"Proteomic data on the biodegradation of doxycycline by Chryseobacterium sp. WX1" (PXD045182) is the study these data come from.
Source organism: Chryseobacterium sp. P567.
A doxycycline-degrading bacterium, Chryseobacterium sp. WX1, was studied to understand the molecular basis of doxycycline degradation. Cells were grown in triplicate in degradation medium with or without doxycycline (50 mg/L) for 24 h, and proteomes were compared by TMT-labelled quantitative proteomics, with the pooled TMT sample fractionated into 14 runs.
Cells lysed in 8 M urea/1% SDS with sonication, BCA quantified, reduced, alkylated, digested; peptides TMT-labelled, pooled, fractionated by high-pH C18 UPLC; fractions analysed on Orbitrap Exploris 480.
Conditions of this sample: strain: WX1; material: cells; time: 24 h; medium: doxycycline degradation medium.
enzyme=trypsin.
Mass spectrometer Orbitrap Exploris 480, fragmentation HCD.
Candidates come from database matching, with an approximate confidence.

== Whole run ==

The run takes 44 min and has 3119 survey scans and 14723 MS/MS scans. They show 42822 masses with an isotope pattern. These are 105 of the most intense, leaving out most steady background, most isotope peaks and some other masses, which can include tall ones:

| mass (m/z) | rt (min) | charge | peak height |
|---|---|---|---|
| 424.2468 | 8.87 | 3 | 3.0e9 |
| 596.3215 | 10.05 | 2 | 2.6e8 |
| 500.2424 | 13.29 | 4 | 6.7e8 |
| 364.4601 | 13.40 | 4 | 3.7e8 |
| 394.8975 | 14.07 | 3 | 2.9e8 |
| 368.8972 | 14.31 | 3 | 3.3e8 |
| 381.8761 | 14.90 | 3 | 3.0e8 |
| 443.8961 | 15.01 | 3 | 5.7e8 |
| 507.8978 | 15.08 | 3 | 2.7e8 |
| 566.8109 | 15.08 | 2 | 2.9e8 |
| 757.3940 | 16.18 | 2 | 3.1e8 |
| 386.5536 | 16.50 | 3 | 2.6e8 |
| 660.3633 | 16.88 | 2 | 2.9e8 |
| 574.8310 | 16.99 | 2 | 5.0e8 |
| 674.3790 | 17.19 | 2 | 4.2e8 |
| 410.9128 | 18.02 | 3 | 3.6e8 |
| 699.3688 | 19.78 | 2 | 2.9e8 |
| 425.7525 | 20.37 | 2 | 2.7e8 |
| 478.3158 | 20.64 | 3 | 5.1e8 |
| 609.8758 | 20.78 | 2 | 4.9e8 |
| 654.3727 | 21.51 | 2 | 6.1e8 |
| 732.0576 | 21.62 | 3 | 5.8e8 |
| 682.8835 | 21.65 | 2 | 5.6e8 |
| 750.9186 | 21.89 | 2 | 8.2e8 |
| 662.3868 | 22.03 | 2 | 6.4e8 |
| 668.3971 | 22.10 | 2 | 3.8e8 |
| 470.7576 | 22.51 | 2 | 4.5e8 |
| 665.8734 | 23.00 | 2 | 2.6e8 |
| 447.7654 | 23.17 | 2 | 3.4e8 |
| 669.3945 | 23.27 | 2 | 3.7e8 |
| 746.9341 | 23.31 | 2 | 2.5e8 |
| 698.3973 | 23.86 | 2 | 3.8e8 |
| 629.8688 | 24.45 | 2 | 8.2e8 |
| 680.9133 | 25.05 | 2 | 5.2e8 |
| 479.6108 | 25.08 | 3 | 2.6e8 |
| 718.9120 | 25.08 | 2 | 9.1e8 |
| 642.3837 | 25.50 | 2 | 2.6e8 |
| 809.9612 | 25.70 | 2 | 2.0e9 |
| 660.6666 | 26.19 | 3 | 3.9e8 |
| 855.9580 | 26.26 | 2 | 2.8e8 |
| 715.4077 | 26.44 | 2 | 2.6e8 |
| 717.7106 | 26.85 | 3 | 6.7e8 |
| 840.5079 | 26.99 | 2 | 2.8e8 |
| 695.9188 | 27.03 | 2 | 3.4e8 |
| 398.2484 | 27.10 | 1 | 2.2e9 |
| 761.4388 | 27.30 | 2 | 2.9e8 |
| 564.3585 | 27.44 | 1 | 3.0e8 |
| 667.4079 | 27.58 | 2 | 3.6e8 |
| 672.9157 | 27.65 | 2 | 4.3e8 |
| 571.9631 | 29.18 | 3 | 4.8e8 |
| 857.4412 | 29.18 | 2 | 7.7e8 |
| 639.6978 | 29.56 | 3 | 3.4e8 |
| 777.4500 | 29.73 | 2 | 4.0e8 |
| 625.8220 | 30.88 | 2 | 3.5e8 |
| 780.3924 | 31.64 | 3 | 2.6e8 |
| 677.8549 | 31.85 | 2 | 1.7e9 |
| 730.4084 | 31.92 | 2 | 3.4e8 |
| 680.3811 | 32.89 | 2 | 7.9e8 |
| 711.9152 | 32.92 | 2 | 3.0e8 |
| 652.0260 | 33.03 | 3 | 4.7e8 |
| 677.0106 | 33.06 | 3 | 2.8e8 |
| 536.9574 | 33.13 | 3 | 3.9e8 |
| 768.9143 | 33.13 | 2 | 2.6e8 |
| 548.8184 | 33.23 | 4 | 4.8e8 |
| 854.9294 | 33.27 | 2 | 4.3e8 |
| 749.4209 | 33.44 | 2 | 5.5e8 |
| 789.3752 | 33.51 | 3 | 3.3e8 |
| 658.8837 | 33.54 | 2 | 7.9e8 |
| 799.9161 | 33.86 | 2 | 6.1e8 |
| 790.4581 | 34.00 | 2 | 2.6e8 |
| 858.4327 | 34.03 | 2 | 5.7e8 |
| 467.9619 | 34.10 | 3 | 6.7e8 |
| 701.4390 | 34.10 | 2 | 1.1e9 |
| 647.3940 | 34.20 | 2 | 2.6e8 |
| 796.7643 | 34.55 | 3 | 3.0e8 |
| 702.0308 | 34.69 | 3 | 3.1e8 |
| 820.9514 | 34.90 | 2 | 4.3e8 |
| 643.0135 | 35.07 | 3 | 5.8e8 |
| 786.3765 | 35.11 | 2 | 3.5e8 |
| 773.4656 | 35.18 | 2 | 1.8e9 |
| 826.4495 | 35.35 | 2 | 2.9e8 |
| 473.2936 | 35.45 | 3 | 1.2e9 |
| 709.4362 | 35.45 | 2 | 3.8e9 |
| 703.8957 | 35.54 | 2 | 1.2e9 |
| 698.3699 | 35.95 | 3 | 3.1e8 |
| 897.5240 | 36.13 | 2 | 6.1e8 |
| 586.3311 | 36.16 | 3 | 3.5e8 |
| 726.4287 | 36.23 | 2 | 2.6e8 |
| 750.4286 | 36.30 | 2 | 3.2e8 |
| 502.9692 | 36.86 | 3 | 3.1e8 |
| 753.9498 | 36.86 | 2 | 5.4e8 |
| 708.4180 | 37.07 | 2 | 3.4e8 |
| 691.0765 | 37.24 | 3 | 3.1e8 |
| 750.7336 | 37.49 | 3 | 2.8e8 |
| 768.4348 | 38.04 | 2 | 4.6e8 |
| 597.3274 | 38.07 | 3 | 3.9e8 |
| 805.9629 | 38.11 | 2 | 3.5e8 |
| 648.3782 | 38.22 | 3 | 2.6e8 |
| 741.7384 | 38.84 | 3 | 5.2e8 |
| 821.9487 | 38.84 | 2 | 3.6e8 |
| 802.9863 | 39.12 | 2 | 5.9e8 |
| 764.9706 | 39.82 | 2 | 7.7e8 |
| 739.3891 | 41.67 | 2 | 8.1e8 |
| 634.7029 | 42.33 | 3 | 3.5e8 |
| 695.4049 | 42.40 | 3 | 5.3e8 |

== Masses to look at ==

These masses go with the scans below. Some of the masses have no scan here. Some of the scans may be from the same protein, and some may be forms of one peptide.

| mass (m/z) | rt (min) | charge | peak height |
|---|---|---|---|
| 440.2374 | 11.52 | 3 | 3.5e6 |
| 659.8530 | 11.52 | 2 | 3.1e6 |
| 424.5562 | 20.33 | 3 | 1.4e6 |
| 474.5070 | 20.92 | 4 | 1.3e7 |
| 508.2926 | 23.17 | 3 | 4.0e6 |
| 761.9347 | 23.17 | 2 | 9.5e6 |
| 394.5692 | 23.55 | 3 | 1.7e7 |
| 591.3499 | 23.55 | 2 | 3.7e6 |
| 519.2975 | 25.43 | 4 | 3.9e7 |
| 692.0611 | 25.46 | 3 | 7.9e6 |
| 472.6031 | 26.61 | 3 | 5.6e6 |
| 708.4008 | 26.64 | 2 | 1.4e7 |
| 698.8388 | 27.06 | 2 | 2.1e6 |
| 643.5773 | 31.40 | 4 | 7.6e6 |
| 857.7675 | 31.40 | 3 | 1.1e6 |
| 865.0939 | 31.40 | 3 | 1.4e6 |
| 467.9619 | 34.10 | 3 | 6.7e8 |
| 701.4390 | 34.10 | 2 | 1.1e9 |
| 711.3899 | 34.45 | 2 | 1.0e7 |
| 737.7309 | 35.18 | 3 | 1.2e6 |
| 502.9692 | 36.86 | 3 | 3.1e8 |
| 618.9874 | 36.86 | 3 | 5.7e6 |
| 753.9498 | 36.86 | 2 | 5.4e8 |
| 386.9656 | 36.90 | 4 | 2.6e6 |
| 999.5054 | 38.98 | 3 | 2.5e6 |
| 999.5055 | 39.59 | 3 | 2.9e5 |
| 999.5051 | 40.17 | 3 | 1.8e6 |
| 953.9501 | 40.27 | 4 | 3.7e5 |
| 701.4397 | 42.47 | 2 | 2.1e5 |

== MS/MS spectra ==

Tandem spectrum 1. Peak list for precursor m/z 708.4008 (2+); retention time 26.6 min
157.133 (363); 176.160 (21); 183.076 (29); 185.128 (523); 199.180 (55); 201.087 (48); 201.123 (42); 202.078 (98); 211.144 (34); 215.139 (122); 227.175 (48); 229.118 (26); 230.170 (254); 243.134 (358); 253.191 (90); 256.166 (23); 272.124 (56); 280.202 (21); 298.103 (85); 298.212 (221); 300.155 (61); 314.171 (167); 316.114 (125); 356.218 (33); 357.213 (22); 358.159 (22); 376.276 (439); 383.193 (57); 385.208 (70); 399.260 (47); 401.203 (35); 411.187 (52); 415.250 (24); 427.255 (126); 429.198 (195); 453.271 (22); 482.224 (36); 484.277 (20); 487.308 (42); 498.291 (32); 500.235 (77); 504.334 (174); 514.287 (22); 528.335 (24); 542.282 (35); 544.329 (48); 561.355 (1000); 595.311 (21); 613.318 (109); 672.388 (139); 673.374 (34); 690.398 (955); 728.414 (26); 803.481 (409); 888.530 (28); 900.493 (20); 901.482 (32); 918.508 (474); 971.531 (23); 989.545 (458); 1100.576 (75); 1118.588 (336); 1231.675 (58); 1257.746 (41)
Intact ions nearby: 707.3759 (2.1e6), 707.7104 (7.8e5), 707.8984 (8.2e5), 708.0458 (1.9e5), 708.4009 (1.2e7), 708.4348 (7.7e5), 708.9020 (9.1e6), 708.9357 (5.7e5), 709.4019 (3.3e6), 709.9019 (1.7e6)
Top candidate: ALIEADIEGQK[TMT6plex]
How sure: 99%
Close rivals: nothing close
Annotation: {"157.133": "a2", "183.076": "EA-H2O internal", "185.128": "b2", "199.180": "LI-CO internal", "201.087": "EA internal", "201.123": "DI-CO internal", "215.139": "IE-CO internal", "227.175": "LI internal", "229.118": "DI internal", "230.170": "cleaved tag", "243.134": "IE internal", "280.202": "b3-H2O", "298.103": "EAD-H2O internal", "298.212": "b3", "300.155": "ADI internal", "314.171": "IEA internal", "316.114": "EAD internal", "356.218": "LIE internal", "358.159": "DIE internal", "376.276": "y1", "399.260": "a4", "427.255": "b4", "429.198": "IEAD internal", "487.308": "y2-NH3", "498.291": "b5", "504.334": "y2", "544.329": "y3-NH3", "561.355": "y3", "595.311": "b6-H2O", "613.318": "b6", "672.388": "y4-H2O", "673.374": "y4-NH3", "690.398": "y4", "803.481": "y5", "900.493": "y6-H2O", "901.482": "y6-NH3", "918.508": "y6", "971.531": "y7-H2O", "989.545": "y7", "1100.576": "y8-H2O", "1118.588": "y8", "1231.675": "y9"}

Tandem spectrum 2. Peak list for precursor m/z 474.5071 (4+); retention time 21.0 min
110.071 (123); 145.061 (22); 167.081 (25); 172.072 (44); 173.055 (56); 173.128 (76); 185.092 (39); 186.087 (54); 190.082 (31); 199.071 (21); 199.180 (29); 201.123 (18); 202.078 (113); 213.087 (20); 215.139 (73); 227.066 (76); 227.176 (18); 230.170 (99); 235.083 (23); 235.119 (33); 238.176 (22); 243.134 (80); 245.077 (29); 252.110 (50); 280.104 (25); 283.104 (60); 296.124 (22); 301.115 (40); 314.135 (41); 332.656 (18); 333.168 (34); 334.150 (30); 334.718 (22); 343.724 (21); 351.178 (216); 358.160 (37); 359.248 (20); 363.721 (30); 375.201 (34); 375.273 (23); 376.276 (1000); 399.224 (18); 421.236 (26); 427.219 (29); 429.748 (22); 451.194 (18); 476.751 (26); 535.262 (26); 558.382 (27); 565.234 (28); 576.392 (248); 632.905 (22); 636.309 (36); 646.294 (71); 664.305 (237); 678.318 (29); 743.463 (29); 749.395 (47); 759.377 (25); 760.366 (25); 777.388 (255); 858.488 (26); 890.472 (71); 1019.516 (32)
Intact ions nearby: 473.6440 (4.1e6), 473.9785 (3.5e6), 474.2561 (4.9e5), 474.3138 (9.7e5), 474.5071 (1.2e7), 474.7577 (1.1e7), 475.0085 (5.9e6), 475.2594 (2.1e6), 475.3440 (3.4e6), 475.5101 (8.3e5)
Top candidate: VNHPSEILEDGQTVK[TMT6plex]
How sure: 99%
Close rivals: nothing close
Annotation: {"110.071": "Imm-H", "145.061": "DG-CO internal", "167.081": "PS-H2O internal", "173.055": "DG internal", "173.128": "TV-CO internal", "185.092": "PS internal", "186.087": "GQ internal", "199.180": "IL-CO internal", "201.123": "TV internal", "215.139": "EI-CO internal", "227.066": "ED-H2O internal", "227.176": "IL internal", "230.170": "cleaved tag", "235.119": "HP internal", "238.176": "y2(2+)", "243.134": "EI internal", "245.077": "ED internal", "252.110": "NH internal", "296.124": "PSE-H2O internal", "301.115": "DGQ internal", "314.135": "PSE internal", "332.656": "b6(2+)", "333.168": "b3-H2O", "334.150": "b3-NH3", "343.724": "y4-H2O(2+)", "351.178": "b3", "358.160": "LED internal", "359.248": "y1-NH3", "376.276": "y1", "427.219": "PSEI internal", "429.748": "y6-H2O(2+)", "451.194": "HPSE internal", "535.262": "b5", "558.382": "y3-H2O", "576.392": "y3", "636.309": "a6", "646.294": "b6-H2O", "664.305": "b6", "743.463": "y5-H2O", "749.395": "a7", "759.377": "b7-H2O", "760.366": "b14(2+)", "777.388": "b7", "858.488": "y6-H2O", "890.472": "b8", "1019.516": "b9"}

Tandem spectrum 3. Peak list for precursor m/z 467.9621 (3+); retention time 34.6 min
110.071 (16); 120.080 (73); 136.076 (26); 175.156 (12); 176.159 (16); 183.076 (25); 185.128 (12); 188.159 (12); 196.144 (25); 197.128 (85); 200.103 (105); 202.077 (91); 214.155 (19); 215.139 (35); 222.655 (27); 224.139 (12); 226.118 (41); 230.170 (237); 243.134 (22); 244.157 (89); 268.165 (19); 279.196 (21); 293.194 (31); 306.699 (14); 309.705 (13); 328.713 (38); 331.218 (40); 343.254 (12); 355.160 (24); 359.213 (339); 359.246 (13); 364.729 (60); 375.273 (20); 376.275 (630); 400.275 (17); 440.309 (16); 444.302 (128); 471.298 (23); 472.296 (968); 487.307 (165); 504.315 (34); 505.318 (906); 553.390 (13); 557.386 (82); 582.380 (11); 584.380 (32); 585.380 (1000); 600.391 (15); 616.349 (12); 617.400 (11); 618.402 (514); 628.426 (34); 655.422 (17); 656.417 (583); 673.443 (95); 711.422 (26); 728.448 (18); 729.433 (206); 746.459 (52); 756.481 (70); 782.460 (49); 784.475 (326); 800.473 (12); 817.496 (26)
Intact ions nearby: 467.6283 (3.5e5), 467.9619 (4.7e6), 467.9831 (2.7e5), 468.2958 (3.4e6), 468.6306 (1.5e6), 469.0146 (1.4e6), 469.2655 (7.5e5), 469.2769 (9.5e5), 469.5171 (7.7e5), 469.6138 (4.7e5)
Top candidate: [TMT6plex]-EIIAQLEK[TMT6plex]
How sure: 99%
Close rivals: nothing close
Annotation: {"185.128": "IA internal", "200.103": "AQ internal", "215.139": "LE-CO internal", "230.170": "cleaved tag", "243.134": "LE internal", "244.157": "y2-H2O(2+)", "309.705": "y3(2+)", "331.218": "a1", "359.213": "b1", "359.246": "y1-NH3", "364.729": "y4-H2O(2+)", "376.275": "y1", "444.302": "a2", "472.296": "b2", "487.307": "y2-H2O", "505.318": "y2", "557.386": "a3", "585.380": "b3", "600.391": "y3-H2O", "618.402": "y3", "628.426": "a4", "656.417": "b4", "728.448": "y4-H2O", "729.433": "y4-NH3", "746.459": "y4", "756.481": "a5", "784.475": "b5", "800.473": "y5-NH3", "817.496": "y5"}

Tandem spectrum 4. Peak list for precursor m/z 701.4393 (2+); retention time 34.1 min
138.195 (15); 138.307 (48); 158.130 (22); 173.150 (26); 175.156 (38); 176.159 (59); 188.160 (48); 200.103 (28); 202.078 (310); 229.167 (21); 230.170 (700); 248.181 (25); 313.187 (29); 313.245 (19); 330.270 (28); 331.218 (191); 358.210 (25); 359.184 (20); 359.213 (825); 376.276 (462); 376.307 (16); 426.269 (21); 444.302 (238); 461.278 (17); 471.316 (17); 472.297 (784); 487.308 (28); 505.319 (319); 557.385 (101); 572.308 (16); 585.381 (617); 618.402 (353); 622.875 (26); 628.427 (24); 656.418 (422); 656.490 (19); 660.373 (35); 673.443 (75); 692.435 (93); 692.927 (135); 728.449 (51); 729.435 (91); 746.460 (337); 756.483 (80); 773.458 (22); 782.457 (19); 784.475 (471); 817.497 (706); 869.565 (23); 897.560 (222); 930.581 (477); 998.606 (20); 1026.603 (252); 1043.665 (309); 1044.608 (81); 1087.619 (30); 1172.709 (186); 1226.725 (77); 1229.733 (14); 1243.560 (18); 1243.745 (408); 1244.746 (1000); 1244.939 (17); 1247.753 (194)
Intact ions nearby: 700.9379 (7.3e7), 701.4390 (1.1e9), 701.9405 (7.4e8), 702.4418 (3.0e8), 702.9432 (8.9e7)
The same neutral mass as scan 3, in a different charge state. Shared peaks include that scan's b3, b4, b5, y1, y2, y3, y4 and y5.
Top candidate: [TMT6plex]-EIIAQLEK[TMT6plex]
How sure: 99%
Close rivals: nothing close
Annotation: {"200.103": "AQ internal", "230.170": "cleaved tag", "313.187": "IAQ internal", "331.218": "a1", "359.213": "b1", "376.276": "y1", "426.269": "IIAQ internal", "444.302": "a2", "472.297": "b2", "487.308": "y2-H2O", "505.319": "y2", "557.385": "a3", "585.381": "b3", "618.402": "y3", "628.427": "a4", "656.418": "b4", "692.435": "prec-H2O(2+)", "692.927": "prec-NH3(2+)", "728.449": "y4-H2O", "729.435": "y4-NH3", "746.460": "y4", "756.483": "a5", "784.475": "b5", "817.497": "y5", "869.565": "a6", "897.560": "b6", "930.581": "y6", "998.606": "a7", "1026.603": "b7", "1043.665": "y7"}

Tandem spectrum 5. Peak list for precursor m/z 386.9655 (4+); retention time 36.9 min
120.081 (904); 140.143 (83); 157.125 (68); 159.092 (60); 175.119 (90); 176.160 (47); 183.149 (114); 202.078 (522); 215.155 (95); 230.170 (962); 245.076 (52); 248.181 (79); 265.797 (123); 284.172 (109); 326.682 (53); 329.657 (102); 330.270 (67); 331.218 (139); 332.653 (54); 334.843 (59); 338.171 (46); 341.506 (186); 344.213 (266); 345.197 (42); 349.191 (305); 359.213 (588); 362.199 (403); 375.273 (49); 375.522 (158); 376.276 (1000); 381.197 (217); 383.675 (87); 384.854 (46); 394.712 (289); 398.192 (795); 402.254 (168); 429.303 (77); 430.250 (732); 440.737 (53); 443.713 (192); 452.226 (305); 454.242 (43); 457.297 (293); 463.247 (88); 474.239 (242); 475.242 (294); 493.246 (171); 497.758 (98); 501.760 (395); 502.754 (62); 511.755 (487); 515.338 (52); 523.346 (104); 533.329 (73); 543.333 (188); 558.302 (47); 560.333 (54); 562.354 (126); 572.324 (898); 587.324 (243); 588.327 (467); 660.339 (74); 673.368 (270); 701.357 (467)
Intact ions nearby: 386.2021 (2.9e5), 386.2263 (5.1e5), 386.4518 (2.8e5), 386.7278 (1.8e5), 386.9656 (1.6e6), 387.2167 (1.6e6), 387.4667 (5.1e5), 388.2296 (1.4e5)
Top candidate: unknown

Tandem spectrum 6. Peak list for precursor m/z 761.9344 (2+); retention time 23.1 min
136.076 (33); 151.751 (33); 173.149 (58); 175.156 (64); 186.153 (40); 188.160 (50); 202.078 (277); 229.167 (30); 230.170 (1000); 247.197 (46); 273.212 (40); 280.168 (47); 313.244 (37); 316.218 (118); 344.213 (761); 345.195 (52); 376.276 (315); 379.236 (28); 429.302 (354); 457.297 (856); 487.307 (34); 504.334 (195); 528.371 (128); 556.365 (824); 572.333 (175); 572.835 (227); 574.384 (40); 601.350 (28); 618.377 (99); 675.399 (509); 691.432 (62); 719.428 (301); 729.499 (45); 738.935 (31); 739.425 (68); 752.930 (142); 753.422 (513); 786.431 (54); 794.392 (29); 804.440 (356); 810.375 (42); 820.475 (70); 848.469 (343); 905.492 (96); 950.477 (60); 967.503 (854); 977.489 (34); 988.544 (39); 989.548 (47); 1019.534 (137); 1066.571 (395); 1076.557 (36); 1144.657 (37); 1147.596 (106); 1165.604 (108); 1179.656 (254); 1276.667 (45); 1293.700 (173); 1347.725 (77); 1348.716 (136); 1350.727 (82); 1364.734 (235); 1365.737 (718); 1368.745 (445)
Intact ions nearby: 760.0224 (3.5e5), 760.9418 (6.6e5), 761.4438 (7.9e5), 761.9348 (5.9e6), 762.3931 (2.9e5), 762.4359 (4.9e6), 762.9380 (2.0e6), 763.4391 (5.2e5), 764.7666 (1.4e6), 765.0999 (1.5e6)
Top candidate: [TMT6plex]-NLVYEGNQK[TMT6plex]
How sure: 99%
Close rivals: nothing close
Annotation: {"136.076": "Imm-Y", "230.170": "cleaved tag", "316.218": "a1", "344.213": "b1", "376.276": "y1", "429.302": "a2", "457.297": "b2", "487.307": "y2-NH3", "504.334": "y2", "528.371": "a3", "556.365": "b3", "601.350": "y3-NH3", "618.377": "y3", "675.399": "y4", "691.432": "a4", "719.428": "b4", "752.930": "prec-H2O(2+)", "753.422": "prec-NH3(2+)", "786.431": "y5-H2O", "804.440": "y5", "820.475": "a5", "848.469": "b5", "905.492": "b6", "950.477": "y6-NH3", "967.503": "y6", "1019.534": "b7", "1066.571": "y7", "1147.596": "b8", "1179.656": "y8"}

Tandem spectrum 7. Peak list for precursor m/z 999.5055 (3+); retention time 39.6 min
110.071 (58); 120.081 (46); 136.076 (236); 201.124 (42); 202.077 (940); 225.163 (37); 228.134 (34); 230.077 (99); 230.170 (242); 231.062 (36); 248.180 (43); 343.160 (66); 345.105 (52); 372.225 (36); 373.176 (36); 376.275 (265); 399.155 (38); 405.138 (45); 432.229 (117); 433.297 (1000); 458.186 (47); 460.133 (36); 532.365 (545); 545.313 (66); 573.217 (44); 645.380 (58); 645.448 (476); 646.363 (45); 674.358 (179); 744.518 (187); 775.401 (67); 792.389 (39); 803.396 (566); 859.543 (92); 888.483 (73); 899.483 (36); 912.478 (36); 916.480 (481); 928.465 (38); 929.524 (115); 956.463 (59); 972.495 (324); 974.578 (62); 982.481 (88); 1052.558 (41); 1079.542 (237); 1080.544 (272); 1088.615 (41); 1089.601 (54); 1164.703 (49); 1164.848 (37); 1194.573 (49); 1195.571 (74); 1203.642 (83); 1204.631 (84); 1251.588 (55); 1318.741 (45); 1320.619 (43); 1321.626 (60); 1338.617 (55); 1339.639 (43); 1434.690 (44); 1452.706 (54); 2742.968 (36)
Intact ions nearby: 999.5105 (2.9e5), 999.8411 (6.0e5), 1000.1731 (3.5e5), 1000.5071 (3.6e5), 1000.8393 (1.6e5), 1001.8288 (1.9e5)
Top candidate: [TMT6plex]-SDLEEIYN[Deamidated]GSLNNLDDN[Deamidated]DVLVGK[TMT6plex]
How sure: 70%
Close rivals: [TMT6plex]-SDLEEIYN[Deamidated]GSLNN[Deamidated]LDDNDVLVGK[TMT6plex] - 15%; [TMT6plex]-SDLEEIYN[Deamidated]GSLN[Deamidated]NLDDNDVLVGK[TMT6plex] - 10%
The peaks do not settle the modification site.
Annotation for the first candidate: {"136.076": "Imm-Y", "201.124": "SL internal", "228.134": "LN internal", "230.170": "cleaved tag", "231.062": "DD internal", "343.160": "NLD internal", "376.275": "y1", "432.229": "b2", "433.297": "y2", "458.186": "NLDD internal", "532.365": "y3", "545.313": "b3", "645.448": "y4", "646.363": "a4", "674.358": "b4", "744.518": "y5", "775.401": "a5", "803.396": "b5", "859.543": "y6", "888.483": "a6", "916.480": "b6", "974.578": "y7", "1079.542": "b7", "1080.544": "b7 M+1", "1089.601": "y8", "1194.573": "b8", "1204.631": "y9", "1251.588": "b9", "1320.619": "b10-H2O", "1321.626": "b10-H2O M+1", "1338.617": "b10", "1434.690": "b11-NH3"}

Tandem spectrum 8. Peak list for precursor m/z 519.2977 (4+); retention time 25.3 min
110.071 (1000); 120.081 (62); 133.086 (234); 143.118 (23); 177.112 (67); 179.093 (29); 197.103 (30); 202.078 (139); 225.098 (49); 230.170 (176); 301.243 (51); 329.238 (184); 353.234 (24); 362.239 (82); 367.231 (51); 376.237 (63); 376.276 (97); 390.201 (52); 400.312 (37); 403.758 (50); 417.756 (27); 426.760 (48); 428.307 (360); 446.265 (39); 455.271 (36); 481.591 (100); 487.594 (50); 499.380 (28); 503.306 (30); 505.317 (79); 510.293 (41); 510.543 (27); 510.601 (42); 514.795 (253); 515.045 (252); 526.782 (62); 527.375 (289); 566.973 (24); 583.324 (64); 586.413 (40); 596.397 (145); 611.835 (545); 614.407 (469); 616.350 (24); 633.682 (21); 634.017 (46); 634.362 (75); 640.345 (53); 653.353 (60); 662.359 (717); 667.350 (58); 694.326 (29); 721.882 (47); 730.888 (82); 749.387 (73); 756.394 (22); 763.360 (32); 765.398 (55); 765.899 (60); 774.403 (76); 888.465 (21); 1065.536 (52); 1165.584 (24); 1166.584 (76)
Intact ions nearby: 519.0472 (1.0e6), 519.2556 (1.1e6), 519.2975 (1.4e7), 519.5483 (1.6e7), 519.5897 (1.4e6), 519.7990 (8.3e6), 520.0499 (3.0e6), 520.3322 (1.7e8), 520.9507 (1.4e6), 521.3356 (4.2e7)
Top candidate: [TMT6plex]-VVVSHTGIFRDEEK[TMT6plex]
How sure: 99%
Close rivals: nothing close
Annotation: {"110.071": "Imm-H", "120.081": "Imm-F", "197.103": "SH-CO internal", "225.098": "SH internal", "230.170": "cleaved tag", "301.243": "a1", "329.238": "b1", "367.231": "b5-H2O(2+)", "376.237": "b5(2+)", "376.276": "y1", "400.312": "a2", "417.756": "b6-H2O(2+)", "426.760": "b6(2+)", "428.307": "b2", "446.265": "b7-H2O(2+)", "455.271": "b7(2+)", "487.594": "y10(3+)", "499.380": "a3", "505.317": "y2", "514.795": "prec-H2O(4+)", "515.045": "prec-NH3(4+)", "526.782": "y6(2+)", "527.375": "b3", "566.973": "b13(3+)", "583.324": "y7(2+)", "586.413": "a4", "596.397": "b4-H2O", "611.835": "y8(2+)", "614.407": "b4", "616.350": "y3-H2O", "634.362": "y3", "653.353": "y9-H2O(2+)", "662.359": "y9(2+)", "721.882": "y10-H2O(2+)", "730.888": "y10(2+)", "749.387": "y4", "765.398": "y11-H2O(2+)", "765.899": "y11-H2O(2+) M+1", "774.403": "y11(2+)", "888.465": "y5-NH3"}

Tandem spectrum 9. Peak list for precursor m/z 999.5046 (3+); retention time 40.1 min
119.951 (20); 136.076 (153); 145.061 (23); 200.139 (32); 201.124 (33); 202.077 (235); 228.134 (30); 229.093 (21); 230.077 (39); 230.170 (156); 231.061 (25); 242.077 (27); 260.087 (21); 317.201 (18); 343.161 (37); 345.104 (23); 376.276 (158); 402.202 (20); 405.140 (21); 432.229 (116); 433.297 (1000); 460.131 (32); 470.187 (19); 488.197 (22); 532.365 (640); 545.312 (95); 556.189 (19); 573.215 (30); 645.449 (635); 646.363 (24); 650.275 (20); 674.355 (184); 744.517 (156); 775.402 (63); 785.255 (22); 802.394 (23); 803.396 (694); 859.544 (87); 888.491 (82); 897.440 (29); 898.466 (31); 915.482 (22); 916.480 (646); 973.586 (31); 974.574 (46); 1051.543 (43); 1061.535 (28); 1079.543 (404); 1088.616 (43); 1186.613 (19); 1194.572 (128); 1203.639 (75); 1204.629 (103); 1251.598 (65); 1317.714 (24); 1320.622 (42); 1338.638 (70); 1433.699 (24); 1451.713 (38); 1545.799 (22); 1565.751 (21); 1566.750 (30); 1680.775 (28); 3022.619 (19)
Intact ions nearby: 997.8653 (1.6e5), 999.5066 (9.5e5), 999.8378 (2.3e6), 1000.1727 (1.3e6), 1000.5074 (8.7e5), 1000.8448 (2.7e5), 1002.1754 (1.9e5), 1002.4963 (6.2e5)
Top candidate: [TMT6plex]-SDLEEIYN[Deamidated]GSLNN[Deamidated]LDDNDVLVGK[TMT6plex]
How sure: 65%
Close rivals: [TMT6plex]-SDLEEIYN[Deamidated]GSLN[Deamidated]NLDDNDVLVGK[TMT6plex] - 30%
The peaks do not settle the modification site.
Annotation for the first candidate: {"136.076": "Imm-Y", "145.061": "GS internal", "200.139": "LN-CO internal", "201.124": "SL internal", "228.134": "LN internal", "230.077": "NN[Deamidated] internal", "230.170": "cleaved tag", "231.061": "DD internal", "242.077": "N[Deamidated]GS-H2O internal", "260.087": "N[Deamidated]GS internal", "317.201": "b1", "343.161": "LNN[Deamidated] internal", "345.104": "DDN internal", "376.276": "y1", "432.229": "b2", "433.297": "y2", "460.131": "DDND internal", "532.365": "y3", "545.312": "b3", "645.449": "y4", "646.363": "a4", "674.355": "b4", "744.517": "y5", "775.402": "a5", "803.396": "b5", "859.544": "y6", "888.491": "a6", "898.466": "b6-H2O", "916.480": "b6", "973.586": "y7", "1051.543": "a7", "1061.535": "b7-H2O", "1079.543": "b7", "1088.616": "y8", "1186.613": "y9-NH3", "1194.572": "b8", "1203.639": "y9", "1251.598": "b9", "1320.622": "b10-H2O", "1433.699": "b11-H2O", "1451.713": "b11", "1545.799": "y12", "1565.751": "b12", "1566.750": "b12 M+1", "1680.775": "b13"}

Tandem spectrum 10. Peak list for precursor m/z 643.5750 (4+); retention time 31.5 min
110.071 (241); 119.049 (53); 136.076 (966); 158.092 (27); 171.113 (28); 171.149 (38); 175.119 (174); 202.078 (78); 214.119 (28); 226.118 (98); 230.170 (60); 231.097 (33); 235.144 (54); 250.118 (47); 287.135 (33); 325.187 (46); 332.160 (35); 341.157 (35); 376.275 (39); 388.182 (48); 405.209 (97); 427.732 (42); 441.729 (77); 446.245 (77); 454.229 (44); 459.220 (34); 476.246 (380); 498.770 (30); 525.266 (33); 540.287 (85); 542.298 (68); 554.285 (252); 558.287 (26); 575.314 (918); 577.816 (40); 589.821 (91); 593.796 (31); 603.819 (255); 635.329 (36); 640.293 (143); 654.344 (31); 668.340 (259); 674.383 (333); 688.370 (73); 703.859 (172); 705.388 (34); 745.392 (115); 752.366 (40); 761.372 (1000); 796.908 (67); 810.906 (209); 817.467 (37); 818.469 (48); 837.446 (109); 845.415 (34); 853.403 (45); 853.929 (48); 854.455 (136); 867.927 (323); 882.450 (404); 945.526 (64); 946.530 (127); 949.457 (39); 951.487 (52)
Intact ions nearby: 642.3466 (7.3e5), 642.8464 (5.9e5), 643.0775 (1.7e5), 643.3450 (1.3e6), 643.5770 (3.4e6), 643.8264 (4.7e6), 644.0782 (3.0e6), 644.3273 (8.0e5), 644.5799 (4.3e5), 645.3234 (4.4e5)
Top candidate: [TMT6plex]-TDLEGHPQVEADVNYVVATER
How sure: 99%
Close rivals: nothing close
Annotation: {"110.071": "Imm-H", "136.076": "Imm-Y", "158.092": "y1-NH3", "171.113": "VA internal", "175.119": "y1", "214.119": "VN internal", "226.118": "PQ internal", "230.170": "cleaved tag", "231.097": "TE internal", "287.135": "y2-NH3", "325.187": "PQV internal", "388.182": "y3-NH3", "405.209": "y3", "441.729": "b6(2+)", "446.245": "b2", "454.229": "PQVE internal", "459.220": "y4-NH3", "476.246": "y4", "525.266": "PQVEA internal", "554.285": "b8(2+)", "558.287": "y5-NH3", "575.314": "y5", "603.819": "b9(2+)", "640.293": "PQVEAD internal", "668.340": "b10(2+)", "674.383": "y6", "688.370": "b4", "703.859": "b11(2+)", "745.392": "b5", "752.366": "b12-H2O(2+)", "761.372": "b12(2+)", "810.906": "b13(2+)", "837.446": "y7", "854.455": "a6", "867.927": "b14(2+)", "882.450": "b6", "949.457": "b15(2+)", "951.487": "y8"}

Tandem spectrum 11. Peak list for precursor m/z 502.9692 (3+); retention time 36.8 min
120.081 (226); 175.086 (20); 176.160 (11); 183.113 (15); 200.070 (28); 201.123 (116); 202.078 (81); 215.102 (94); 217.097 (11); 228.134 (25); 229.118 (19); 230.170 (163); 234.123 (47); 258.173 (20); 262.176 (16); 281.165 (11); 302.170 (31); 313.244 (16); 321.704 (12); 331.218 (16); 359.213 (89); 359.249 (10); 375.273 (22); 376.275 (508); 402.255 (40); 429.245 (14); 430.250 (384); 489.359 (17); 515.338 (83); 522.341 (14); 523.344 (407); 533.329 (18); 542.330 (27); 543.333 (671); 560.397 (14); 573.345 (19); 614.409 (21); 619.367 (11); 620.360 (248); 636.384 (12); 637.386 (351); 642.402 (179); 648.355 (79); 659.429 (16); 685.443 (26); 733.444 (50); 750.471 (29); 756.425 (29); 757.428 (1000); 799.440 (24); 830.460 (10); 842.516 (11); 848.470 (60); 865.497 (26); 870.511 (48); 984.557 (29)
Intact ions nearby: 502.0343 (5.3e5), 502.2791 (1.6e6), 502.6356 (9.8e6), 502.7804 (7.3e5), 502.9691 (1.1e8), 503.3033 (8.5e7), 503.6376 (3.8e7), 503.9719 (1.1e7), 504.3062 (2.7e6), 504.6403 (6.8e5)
Top candidate: [TMT6plex]-EAIVDINFK[TMT6plex]
How sure: 99%
Close rivals: nothing close
Annotation: {"120.081": "Imm-F", "201.123": "DI-CO internal", "215.102": "VD internal", "228.134": "IN internal", "229.118": "DI internal", "230.170": "cleaved tag", "262.176": "y2(2+)", "331.218": "a1", "359.213": "b1", "359.249": "y1-NH3", "376.275": "y1", "402.255": "a2", "430.250": "b2", "515.338": "a3", "523.344": "y2", "543.333": "b3", "614.409": "a4", "620.360": "y3-NH3", "637.386": "y3", "642.402": "b4", "733.444": "y4-NH3", "750.471": "y4", "757.428": "b5", "842.516": "a6", "848.470": "y5-NH3", "865.497": "y5", "870.511": "b6", "984.557": "b7"}

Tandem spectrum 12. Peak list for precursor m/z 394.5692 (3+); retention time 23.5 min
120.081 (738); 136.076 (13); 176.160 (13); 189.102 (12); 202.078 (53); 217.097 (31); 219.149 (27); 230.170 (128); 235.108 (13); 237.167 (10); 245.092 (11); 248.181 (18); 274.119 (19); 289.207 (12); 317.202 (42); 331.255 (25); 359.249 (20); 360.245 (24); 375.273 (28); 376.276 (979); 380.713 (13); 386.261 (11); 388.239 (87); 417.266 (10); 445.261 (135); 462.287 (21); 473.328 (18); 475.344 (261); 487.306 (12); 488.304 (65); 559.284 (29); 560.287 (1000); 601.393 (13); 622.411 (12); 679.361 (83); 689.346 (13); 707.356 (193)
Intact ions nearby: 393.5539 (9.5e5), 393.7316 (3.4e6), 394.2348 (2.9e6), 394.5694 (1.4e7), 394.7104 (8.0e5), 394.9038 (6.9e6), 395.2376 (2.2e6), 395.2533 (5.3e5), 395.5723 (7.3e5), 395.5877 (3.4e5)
Top candidate: [TMT6plex]-SAGDFVK[TMT6plex]
How sure: 99%
Close rivals: nothing close
Annotation: {"120.081": "Imm-F", "230.170": "cleaved tag", "289.207": "a1", "317.202": "b1", "359.249": "y1-NH3", "360.245": "a2", "376.276": "y1", "388.239": "b2", "417.266": "a3", "445.261": "b3", "475.344": "y2", "560.287": "b4", "622.411": "y3", "679.361": "a5", "689.346": "b5-H2O", "707.356": "b5"}

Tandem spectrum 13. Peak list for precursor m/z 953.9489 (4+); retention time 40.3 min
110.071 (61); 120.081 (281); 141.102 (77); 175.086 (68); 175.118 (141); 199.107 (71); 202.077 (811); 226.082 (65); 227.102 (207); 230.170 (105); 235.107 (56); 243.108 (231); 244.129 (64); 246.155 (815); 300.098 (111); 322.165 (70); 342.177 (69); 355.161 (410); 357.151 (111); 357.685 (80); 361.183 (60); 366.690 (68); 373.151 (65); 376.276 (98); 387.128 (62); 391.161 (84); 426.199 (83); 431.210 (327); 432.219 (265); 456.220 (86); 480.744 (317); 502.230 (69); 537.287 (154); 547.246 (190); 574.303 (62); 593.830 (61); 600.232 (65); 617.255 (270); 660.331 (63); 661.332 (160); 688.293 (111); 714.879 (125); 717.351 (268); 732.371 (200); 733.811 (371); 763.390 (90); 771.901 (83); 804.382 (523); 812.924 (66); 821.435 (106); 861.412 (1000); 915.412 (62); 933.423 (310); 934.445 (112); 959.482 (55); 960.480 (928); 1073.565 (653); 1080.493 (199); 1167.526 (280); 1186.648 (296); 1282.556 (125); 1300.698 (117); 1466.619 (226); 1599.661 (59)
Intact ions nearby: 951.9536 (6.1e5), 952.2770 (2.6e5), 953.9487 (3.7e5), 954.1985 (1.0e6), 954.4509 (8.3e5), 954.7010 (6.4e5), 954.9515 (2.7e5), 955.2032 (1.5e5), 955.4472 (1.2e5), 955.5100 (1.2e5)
Top candidate: [TMT6plex]-ETNSAEVLLNQNVAPEQFDW[Oxidation]DSFESGLDADAR
How sure: 70%
Close rivals: nothing close
Annotation: {"120.081": "Imm-F", "175.118": "y1", "199.107": "PE-CO internal", "227.102": "PE internal", "230.170": "cleaved tag", "235.107": "SF internal", "243.108": "NQ internal", "246.155": "y2", "342.177": "QNV internal", "355.161": "PEQ internal", "357.151": "NQN internal", "361.183": "y3", "391.161": "QFD internal", "426.199": "APEQ internal", "432.219": "y4", "456.220": "NQNV internal", "502.230": "PEQF internal", "547.246": "y5", "574.303": "b3", "617.255": "PEQFD internal", "660.331": "y6", "661.332": "b4", "717.351": "y7", "732.371": "b5", "733.811": "y13-H2O(2+)", "804.382": "y8", "861.412": "b6", "915.412": "y9-H2O", "933.423": "y9", "960.480": "b7", "1073.565": "b8", "1080.493": "y10", "1167.526": "y11", "1186.648": "b9", "1282.556": "y12", "1300.698": "b10", "1466.619": "y13-H2O", "1599.661": "y14"}

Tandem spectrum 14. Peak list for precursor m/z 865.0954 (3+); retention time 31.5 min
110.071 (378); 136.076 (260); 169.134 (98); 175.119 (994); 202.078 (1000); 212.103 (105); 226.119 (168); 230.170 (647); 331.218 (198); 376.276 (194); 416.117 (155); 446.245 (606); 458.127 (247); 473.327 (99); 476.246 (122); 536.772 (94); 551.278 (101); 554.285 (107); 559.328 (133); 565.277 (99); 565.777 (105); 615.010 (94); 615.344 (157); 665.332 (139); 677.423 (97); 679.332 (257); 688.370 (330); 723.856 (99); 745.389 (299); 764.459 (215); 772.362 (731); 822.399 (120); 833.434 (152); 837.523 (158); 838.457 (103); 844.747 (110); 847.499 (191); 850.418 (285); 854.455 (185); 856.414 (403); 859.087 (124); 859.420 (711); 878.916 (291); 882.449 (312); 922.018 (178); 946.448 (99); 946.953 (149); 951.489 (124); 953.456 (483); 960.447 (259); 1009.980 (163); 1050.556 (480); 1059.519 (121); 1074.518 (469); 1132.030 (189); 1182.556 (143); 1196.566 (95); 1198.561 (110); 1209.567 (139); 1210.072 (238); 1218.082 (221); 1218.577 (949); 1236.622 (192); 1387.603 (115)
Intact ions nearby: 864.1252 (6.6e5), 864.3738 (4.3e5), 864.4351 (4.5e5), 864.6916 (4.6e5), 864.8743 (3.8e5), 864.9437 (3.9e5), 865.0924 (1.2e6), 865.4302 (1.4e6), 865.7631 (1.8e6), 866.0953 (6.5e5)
Against scan 10, this peptide measures about 21.99 Da heavier. Recurring here: scan 10's b2, b4, b5, b6, b8(2+), y1, y4 and y8. Shifted by that mass, divided by the ion's charge: scan 10's b10(2+) to 679.332, b12(2+) to 772.362, b14(2+) to 878.916, b15(2+) to 960.447.
Top candidate: [TMT6plex]-TDLEGHPQVEADVNYVVATER + a sodium ion in place of a proton (+21.982 Da) (site open)
How sure: 90%
Close rivals: nothing close
Annotation: {"110.071": "Imm-H", "136.076": "Imm-Y", "175.119": "y1", "226.119": "PQ internal", "230.170": "cleaved tag", "331.218": "b1", "446.245": "b2", "476.246": "y4", "554.285": "b8(2+)", "559.328": "b3", "679.332": "b10(2+)", "688.370": "b4", "745.389": "b5", "772.362": "b12(2+)", "854.455": "a6", "856.414": "y15(2+)", "859.087": "prec-H2O(3+)", "859.420": "prec-NH3(3+)", "878.916": "b14(2+)", "882.449": "b6", "951.489": "y8", "953.456": "y17(2+)", "960.447": "b15(2+)", "1009.980": "b16(2+)", "1050.556": "y9", "1059.519": "b17(2+)", "1074.518": "y19(2+)", "1132.030": "y20(2+)", "1210.072": "b20(2+)", "1236.622": "y11"}

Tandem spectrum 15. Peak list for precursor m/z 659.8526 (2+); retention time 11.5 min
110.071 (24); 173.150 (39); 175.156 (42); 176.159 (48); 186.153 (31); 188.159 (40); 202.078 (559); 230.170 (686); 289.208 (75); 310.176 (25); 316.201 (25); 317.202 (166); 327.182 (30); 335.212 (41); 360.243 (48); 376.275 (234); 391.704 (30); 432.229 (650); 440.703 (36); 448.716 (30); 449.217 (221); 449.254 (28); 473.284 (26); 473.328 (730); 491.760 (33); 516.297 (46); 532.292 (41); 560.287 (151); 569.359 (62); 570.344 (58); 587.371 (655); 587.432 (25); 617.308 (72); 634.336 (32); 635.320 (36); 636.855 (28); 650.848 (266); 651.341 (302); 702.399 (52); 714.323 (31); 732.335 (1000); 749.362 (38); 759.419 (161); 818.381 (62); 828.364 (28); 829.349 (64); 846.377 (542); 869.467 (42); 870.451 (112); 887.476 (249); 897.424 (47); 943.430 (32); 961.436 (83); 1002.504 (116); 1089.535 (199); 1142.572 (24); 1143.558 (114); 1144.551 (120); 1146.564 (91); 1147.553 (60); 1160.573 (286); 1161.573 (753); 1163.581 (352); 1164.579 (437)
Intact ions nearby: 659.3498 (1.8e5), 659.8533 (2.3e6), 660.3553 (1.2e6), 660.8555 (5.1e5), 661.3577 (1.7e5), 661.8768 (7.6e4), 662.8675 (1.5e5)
Top candidate: [TMT6plex]-SDQGDNPK[TMT6plex]
How sure: 99%
Close rivals: nothing close
Annotation: {"230.170": "cleaved tag", "289.208": "a1", "317.202": "b1", "376.275": "y1", "432.229": "b2", "473.328": "y2", "532.292": "a3", "560.287": "b3", "569.359": "y3-H2O", "570.344": "y3-NH3", "587.371": "y3", "617.308": "b4", "650.848": "prec-H2O(2+)", "651.341": "prec-NH3(2+)", "702.399": "y4", "714.323": "b5-H2O", "732.335": "b5", "759.419": "y5", "818.381": "a6", "828.364": "b6-H2O", "829.349": "b6-NH3", "846.377": "b6", "869.467": "y6-H2O", "870.451": "y6-NH3", "887.476": "y6", "943.430": "b7", "1002.504": "y7"}

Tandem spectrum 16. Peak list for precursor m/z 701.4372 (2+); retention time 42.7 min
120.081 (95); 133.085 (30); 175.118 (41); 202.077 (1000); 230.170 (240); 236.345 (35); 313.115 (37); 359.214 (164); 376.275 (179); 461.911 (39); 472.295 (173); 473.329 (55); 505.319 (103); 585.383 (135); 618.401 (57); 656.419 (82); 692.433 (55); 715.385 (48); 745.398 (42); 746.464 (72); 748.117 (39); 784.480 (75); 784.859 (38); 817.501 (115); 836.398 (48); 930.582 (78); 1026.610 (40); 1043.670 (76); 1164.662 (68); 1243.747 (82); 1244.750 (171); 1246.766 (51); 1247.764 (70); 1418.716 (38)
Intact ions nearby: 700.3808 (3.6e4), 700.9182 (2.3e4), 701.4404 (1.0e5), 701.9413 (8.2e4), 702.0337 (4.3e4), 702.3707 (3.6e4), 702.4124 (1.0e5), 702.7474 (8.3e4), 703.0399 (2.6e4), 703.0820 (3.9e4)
The same precursor as scan 4, but 9 min later. Shared peaks include scan 4's b7, y1, y2, y3, y4, y5, y6 and y7.
Top candidate: [TMT6plex]-EIIAQLEK[TMT6plex]
How sure: 99%
Close rivals: nothing close
Annotation: {"230.170": "cleaved tag", "359.214": "b1", "376.275": "y1", "472.295": "b2", "505.319": "y2", "585.383": "b3", "618.401": "y3", "656.419": "b4", "692.433": "prec-H2O(2+)", "746.464": "y4", "784.480": "b5", "817.501": "y5", "930.582": "y6", "1026.610": "b7", "1043.670": "y7"}

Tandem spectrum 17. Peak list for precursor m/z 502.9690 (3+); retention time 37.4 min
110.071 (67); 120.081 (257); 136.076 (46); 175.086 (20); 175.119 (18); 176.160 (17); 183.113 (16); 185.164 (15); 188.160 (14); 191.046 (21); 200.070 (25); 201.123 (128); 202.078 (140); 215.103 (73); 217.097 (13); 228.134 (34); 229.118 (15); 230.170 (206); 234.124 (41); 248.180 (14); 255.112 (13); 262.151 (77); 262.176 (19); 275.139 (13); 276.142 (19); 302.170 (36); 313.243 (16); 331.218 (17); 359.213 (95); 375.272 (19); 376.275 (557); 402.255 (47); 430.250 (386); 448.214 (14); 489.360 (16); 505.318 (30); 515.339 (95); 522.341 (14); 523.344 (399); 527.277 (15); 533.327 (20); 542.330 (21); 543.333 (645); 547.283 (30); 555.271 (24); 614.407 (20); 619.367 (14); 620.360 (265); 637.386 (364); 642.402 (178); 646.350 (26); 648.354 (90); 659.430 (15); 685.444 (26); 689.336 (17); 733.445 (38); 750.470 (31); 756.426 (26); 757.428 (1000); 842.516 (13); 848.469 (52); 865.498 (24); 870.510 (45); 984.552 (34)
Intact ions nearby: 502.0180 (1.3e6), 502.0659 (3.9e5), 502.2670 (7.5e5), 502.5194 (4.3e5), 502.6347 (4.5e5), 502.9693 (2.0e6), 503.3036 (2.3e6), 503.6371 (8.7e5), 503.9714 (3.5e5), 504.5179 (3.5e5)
Same precursor as scan 11. Shared peaks include that scan's b6, b7, y1, y2, y2(2+), y3, y4 and y5.
Top candidate: [TMT6plex]-EAIVDINFK[TMT6plex]
How sure: 99%
Close rivals: nothing close
Annotation: {"120.081": "Imm-F", "201.123": "DI-CO internal", "215.103": "VD internal", "228.134": "IN internal", "229.118": "DI internal", "230.170": "cleaved tag", "262.176": "y2(2+)", "331.218": "a1", "359.213": "b1", "376.275": "y1", "402.255": "a2", "430.250": "b2", "515.339": "a3", "523.344": "y2", "543.333": "b3", "614.407": "a4", "620.360": "y3-NH3", "637.386": "y3", "642.402": "b4", "733.445": "y4-NH3", "750.470": "y4", "757.428": "b5", "842.516": "a6", "848.469": "y5-NH3", "865.498": "y5", "870.510": "b6", "984.552": "b7"}

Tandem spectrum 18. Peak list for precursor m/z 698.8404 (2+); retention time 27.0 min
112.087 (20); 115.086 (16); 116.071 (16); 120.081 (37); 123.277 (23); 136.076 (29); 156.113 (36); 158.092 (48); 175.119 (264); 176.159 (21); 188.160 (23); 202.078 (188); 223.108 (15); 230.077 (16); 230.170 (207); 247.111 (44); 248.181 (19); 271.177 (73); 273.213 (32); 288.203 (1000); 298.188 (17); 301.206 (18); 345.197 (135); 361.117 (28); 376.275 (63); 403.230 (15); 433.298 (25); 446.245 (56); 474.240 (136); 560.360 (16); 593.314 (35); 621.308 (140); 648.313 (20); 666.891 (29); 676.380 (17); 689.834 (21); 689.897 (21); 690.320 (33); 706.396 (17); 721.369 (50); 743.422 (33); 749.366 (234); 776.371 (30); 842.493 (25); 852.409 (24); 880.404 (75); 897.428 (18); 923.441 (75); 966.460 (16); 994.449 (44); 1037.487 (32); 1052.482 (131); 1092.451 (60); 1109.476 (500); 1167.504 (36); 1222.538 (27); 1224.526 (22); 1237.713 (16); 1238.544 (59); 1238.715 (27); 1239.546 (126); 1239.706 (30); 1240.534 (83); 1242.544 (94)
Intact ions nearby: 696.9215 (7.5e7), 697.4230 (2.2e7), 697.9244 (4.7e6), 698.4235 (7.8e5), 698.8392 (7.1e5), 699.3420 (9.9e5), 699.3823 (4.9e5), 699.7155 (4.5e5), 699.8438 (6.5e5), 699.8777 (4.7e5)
Top candidate: [TMT6plex]-DEFQMNDIR
How sure: 99%
Close rivals: nothing close
Annotation: {"112.087": "Imm-R-NH3", "120.081": "Imm-F", "158.092": "y1-NH3", "175.119": "y1", "230.077": "ND internal", "230.170": "cleaved tag", "271.177": "y2-NH3", "288.203": "y2", "345.197": "b1", "361.117": "MND internal", "403.230": "y3", "446.245": "a2", "474.240": "b2", "593.314": "a3", "621.308": "b3", "648.313": "y5", "689.834": "prec-H2O(2+)", "690.320": "prec-NH3(2+)", "721.369": "a4", "749.366": "b4", "776.371": "y6", "852.409": "a5", "880.404": "b5", "923.441": "y7", "966.460": "a6", "994.449": "b6", "1052.482": "y8", "1092.451": "b7-NH3", "1109.476": "b7"}

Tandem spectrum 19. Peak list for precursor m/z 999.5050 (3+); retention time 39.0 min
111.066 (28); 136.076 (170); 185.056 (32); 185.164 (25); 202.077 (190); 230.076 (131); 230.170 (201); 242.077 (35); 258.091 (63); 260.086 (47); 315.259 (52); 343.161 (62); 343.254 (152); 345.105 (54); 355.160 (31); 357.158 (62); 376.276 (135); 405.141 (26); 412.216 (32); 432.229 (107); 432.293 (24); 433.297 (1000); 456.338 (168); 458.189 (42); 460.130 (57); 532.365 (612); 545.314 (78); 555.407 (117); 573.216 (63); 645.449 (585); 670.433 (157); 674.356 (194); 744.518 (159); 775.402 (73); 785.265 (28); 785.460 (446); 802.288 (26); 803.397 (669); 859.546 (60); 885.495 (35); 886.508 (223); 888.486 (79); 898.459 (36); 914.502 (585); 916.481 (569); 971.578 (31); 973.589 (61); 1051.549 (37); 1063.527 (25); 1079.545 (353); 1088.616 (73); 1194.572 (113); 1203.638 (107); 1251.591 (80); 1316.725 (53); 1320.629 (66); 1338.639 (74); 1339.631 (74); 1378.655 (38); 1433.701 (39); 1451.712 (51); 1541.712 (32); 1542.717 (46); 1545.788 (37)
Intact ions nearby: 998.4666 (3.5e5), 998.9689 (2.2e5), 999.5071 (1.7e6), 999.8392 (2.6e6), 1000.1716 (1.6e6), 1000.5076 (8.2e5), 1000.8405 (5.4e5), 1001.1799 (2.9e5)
Top candidate: [TMT6plex]-SDLEEIYN[Deamidated]GSLNN[Deamidated]LDDNDVLVGK[TMT6plex]
How sure: 65%
Close rivals: [TMT6plex]-SDLEEIYN[Deamidated]GSLN[Deamidated]NLDDNDVLVGK[TMT6plex] - 35%
The peaks do not settle the modification site.
Annotation for the first candidate: {"136.076": "Imm-Y", "230.076": "NN[Deamidated] internal", "230.170": "cleaved tag", "242.077": "N[Deamidated]GS-H2O internal", "260.086": "N[Deamidated]GS internal", "343.161": "LNN[Deamidated] internal", "345.105": "DDN internal", "376.276": "y1", "432.229": "b2", "433.297": "y2", "458.189": "NN[Deamidated]LD internal", "460.130": "DDND internal", "532.365": "y3", "545.314": "b3", "645.449": "y4", "674.356": "b4", "744.518": "y5", "775.402": "a5", "803.397": "b5", "859.546": "y6", "888.486": "a6", "916.481": "b6", "973.589": "y7", "1051.549": "a7", "1079.545": "b7", "1088.616": "y8", "1194.572": "b8", "1203.638": "y9", "1251.591": "b9", "1316.725": "y10", "1433.701": "b11-H2O", "1451.712": "b11", "1545.788": "y12"}

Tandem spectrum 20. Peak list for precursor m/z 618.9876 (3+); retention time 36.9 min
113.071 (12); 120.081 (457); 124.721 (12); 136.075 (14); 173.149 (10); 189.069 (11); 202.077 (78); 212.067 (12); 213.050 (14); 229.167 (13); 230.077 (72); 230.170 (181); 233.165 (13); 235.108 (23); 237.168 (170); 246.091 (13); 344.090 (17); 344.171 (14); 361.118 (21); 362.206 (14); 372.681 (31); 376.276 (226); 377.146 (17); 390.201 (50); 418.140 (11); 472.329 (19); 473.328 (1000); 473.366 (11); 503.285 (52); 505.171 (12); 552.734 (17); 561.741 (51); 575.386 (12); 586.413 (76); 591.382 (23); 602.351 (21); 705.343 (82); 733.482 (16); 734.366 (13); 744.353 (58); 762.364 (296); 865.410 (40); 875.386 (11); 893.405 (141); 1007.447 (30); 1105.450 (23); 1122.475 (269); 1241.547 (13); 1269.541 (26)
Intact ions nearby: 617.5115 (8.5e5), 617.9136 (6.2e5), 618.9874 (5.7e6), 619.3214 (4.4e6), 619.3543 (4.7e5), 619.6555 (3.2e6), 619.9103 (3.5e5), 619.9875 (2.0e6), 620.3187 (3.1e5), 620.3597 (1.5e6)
Top candidate: [TMT6plex]-C[Carbamidomethyl]LDSGMNDFLPK[TMT6plex]
How sure: 99%
Close rivals: nothing close
Annotation: {"120.081": "Imm-F", "189.069": "GM internal", "230.077": "ND internal", "230.170": "cleaved tag", "237.168": "y2(2+)", "246.091": "MN internal", "361.118": "MND internal", "362.206": "a1", "376.276": "y1", "377.146": "NDF internal", "390.201": "b1", "418.140": "GMND internal", "473.328": "y2", "503.285": "b2", "586.413": "y3", "705.343": "b4", "733.482": "y4", "734.366": "a5", "744.353": "b5-H2O", "762.364": "b5", "865.410": "a6", "893.405": "b6", "1007.447": "b7", "1105.450": "b8-NH3", "1122.475": "b8", "1241.547": "a9", "1269.541": "b9"}

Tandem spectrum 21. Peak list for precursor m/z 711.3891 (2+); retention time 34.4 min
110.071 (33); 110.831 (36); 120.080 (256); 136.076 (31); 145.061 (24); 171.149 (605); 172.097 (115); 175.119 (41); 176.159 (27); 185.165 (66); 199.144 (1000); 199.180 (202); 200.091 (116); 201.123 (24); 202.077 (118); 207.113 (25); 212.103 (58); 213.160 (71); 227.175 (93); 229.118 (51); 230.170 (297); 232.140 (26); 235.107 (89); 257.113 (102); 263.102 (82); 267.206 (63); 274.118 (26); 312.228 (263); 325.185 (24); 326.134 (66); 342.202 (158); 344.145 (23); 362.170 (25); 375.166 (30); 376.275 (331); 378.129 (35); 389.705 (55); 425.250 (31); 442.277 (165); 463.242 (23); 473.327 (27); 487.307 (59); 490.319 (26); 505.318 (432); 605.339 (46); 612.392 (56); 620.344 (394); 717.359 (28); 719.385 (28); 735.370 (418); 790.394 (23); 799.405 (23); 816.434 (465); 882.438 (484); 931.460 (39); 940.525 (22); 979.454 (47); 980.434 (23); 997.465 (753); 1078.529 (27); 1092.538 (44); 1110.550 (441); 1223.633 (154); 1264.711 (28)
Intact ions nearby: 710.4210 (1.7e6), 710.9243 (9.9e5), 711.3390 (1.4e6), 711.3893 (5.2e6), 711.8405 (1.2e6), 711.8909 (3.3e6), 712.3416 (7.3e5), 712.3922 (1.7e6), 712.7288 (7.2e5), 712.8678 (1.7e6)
Top candidate: VVILDFDDEK[TMT6plex]
How sure: 99%
Close rivals: nothing close
Annotation: {"120.080": "Imm-F", "171.149": "a2", "185.165": "VI-CO internal", "199.144": "b2", "199.180": "IL-CO internal", "201.123": "LD-CO internal", "213.160": "VI internal", "227.175": "IL internal", "229.118": "LD internal", "230.170": "cleaved tag", "235.107": "DF-CO internal", "263.102": "DF internal", "312.228": "b3", "342.202": "ILD internal", "376.275": "y1", "378.129": "DFD internal", "487.307": "y2-H2O", "505.318": "y2", "620.344": "y3", "717.359": "y4-H2O", "735.370": "y4", "882.438": "y5", "979.454": "y6-H2O", "980.434": "y6-NH3", "997.465": "y6", "1092.538": "y7-H2O", "1110.550": "y7", "1223.633": "y8"}

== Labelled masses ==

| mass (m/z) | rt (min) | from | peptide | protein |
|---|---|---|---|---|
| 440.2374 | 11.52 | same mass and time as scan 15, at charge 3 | [TMT6plex]-SDQGDNPK[TMT6plex] | Tetratricopeptide repeat protein (A0A411DJ16) |
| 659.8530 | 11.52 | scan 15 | [TMT6plex]-SDQGDNPK[TMT6plex] | Tetratricopeptide repeat protein (A0A411DJ16) |
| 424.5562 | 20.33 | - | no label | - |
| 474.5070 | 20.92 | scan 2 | VNHPSEILEDGQTVK[TMT6plex] | Small ribosomal subunit protein bS1 (A0A411DLT2) |
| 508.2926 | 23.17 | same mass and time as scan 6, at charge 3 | [TMT6plex]-NLVYEGNQK[TMT6plex] | Tetratricopeptide repeat protein (A0A411DJ16) |
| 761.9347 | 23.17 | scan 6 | [TMT6plex]-NLVYEGNQK[TMT6plex] | Tetratricopeptide repeat protein (A0A411DJ16) |
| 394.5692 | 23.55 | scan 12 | [TMT6plex]-SAGDFVK[TMT6plex] | Small ribosomal subunit protein bS1 (A0A411DLT2) |
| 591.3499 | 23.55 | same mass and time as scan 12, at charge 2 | [TMT6plex]-SAGDFVK[TMT6plex] | Small ribosomal subunit protein bS1 (A0A411DLT2) |
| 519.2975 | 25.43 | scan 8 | [TMT6plex]-VVVSHTGIFRDEEK[TMT6plex] | Small ribosomal subunit protein bS1 (A0A411DLT2) |
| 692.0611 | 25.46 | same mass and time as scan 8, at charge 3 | [TMT6plex]-VVVSHTGIFRDEEK[TMT6plex] | Small ribosomal subunit protein bS1 (A0A411DLT2) |
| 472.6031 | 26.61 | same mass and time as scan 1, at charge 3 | ALIEADIEGQK[TMT6plex] | Small ribosomal subunit protein bS1 (A0A411DLT2) |
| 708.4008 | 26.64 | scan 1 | ALIEADIEGQK[TMT6plex] | Small ribosomal subunit protein bS1 (A0A411DLT2) |
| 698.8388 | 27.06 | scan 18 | [TMT6plex]-DEFQMNDIR | histidine kinase (A0A411DLB2) |
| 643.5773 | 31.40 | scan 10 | [TMT6plex]-TDLEGHPQVEADVNYVVATER | fabZ |
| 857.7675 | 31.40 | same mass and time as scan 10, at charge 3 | [TMT6plex]-TDLEGHPQVEADVNYVVATER | fabZ |
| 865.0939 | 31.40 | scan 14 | [TMT6plex]-TDLEGHPQVEADVNYVVATER, carrying a sodium ion in place of a proton (+21.982 Da) at an undetermined site | fabZ |
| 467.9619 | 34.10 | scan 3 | [TMT6plex]-EIIAQLEK[TMT6plex] | Small ribosomal subunit protein bS1 (A0A411DLT2) |
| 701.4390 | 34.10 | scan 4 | [TMT6plex]-EIIAQLEK[TMT6plex] | Small ribosomal subunit protein bS1 (A0A411DLT2) |
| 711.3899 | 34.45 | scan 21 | VVILDFDDEK[TMT6plex] | Small ribosomal subunit protein bS1 (A0A411DLT2) |
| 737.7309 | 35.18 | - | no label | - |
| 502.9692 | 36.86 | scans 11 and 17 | [TMT6plex]-EAIVDINFK[TMT6plex] | Small ribosomal subunit protein bS1 (A0A411DLT2) |
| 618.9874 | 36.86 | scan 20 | [TMT6plex]-C[Carbamidomethyl]LDSGMNDFLPK[TMT6plex] | histidine kinase (A0A411DLB2) |
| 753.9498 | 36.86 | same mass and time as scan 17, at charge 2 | [TMT6plex]-EAIVDINFK[TMT6plex] | Small ribosomal subunit protein bS1 (A0A411DLT2) |
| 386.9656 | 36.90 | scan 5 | no label | - |
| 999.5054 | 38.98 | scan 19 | [TMT6plex]-SDLEEIYN[Deamidated]GSLNN[Deamidated]LDDNDVLVGK[TMT6plex] (site uncertain) | a variant or close relative of Small ribosomal subunit protein bS1 (A0A411DLT2) |
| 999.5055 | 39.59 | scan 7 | [TMT6plex]-SDLEEIYN[Deamidated]GSLNNLDDN[Deamidated]DVLVGK[TMT6plex] (site uncertain) | a variant or close relative of Small ribosomal subunit protein bS1 (A0A411DLT2) |
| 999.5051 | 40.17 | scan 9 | [TMT6plex]-SDLEEIYN[Deamidated]GSLNN[Deamidated]LDDNDVLVGK[TMT6plex] (site uncertain) | a variant or close relative of Small ribosomal subunit protein bS1 (A0A411DLT2) |
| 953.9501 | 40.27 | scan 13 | [TMT6plex]-ETNSAEVLLNQNVAPEQFDW[Oxidation]DSFESGLDADAR (uncertain) | Small ribosomal subunit protein bS1 (A0A411DLT2), if the peptide is right |
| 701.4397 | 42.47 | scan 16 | [TMT6plex]-EIIAQLEK[TMT6plex] | Small ribosomal subunit protein bS1 (A0A411DLT2) |

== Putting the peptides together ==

- Scans 1, 2, 3, 4, 7, 8, 9, 11, 12, 16, 17, 19 and 21: 8 peptides of Small ribosomal subunit protein bS1 (EU348_08640, A0A411DLT2, Chryseobacterium indologenes) or of its close relatives. Scan 13 may belong here too.
- Scans 6 and 15: 2 peptides of Tetratricopeptide repeat protein (EU348_03845, A0A411DJ16, Chryseobacterium indologenes). These scans cover residues 28-36 and 192-199 of its 247 residues.
- Scans 18 and 20: 2 peptides of histidine kinase (EU348_08015, A0A411DLB2, Chryseobacterium indologenes). These scans cover residues 569-577 and 1152-1163 of its 1308 residues.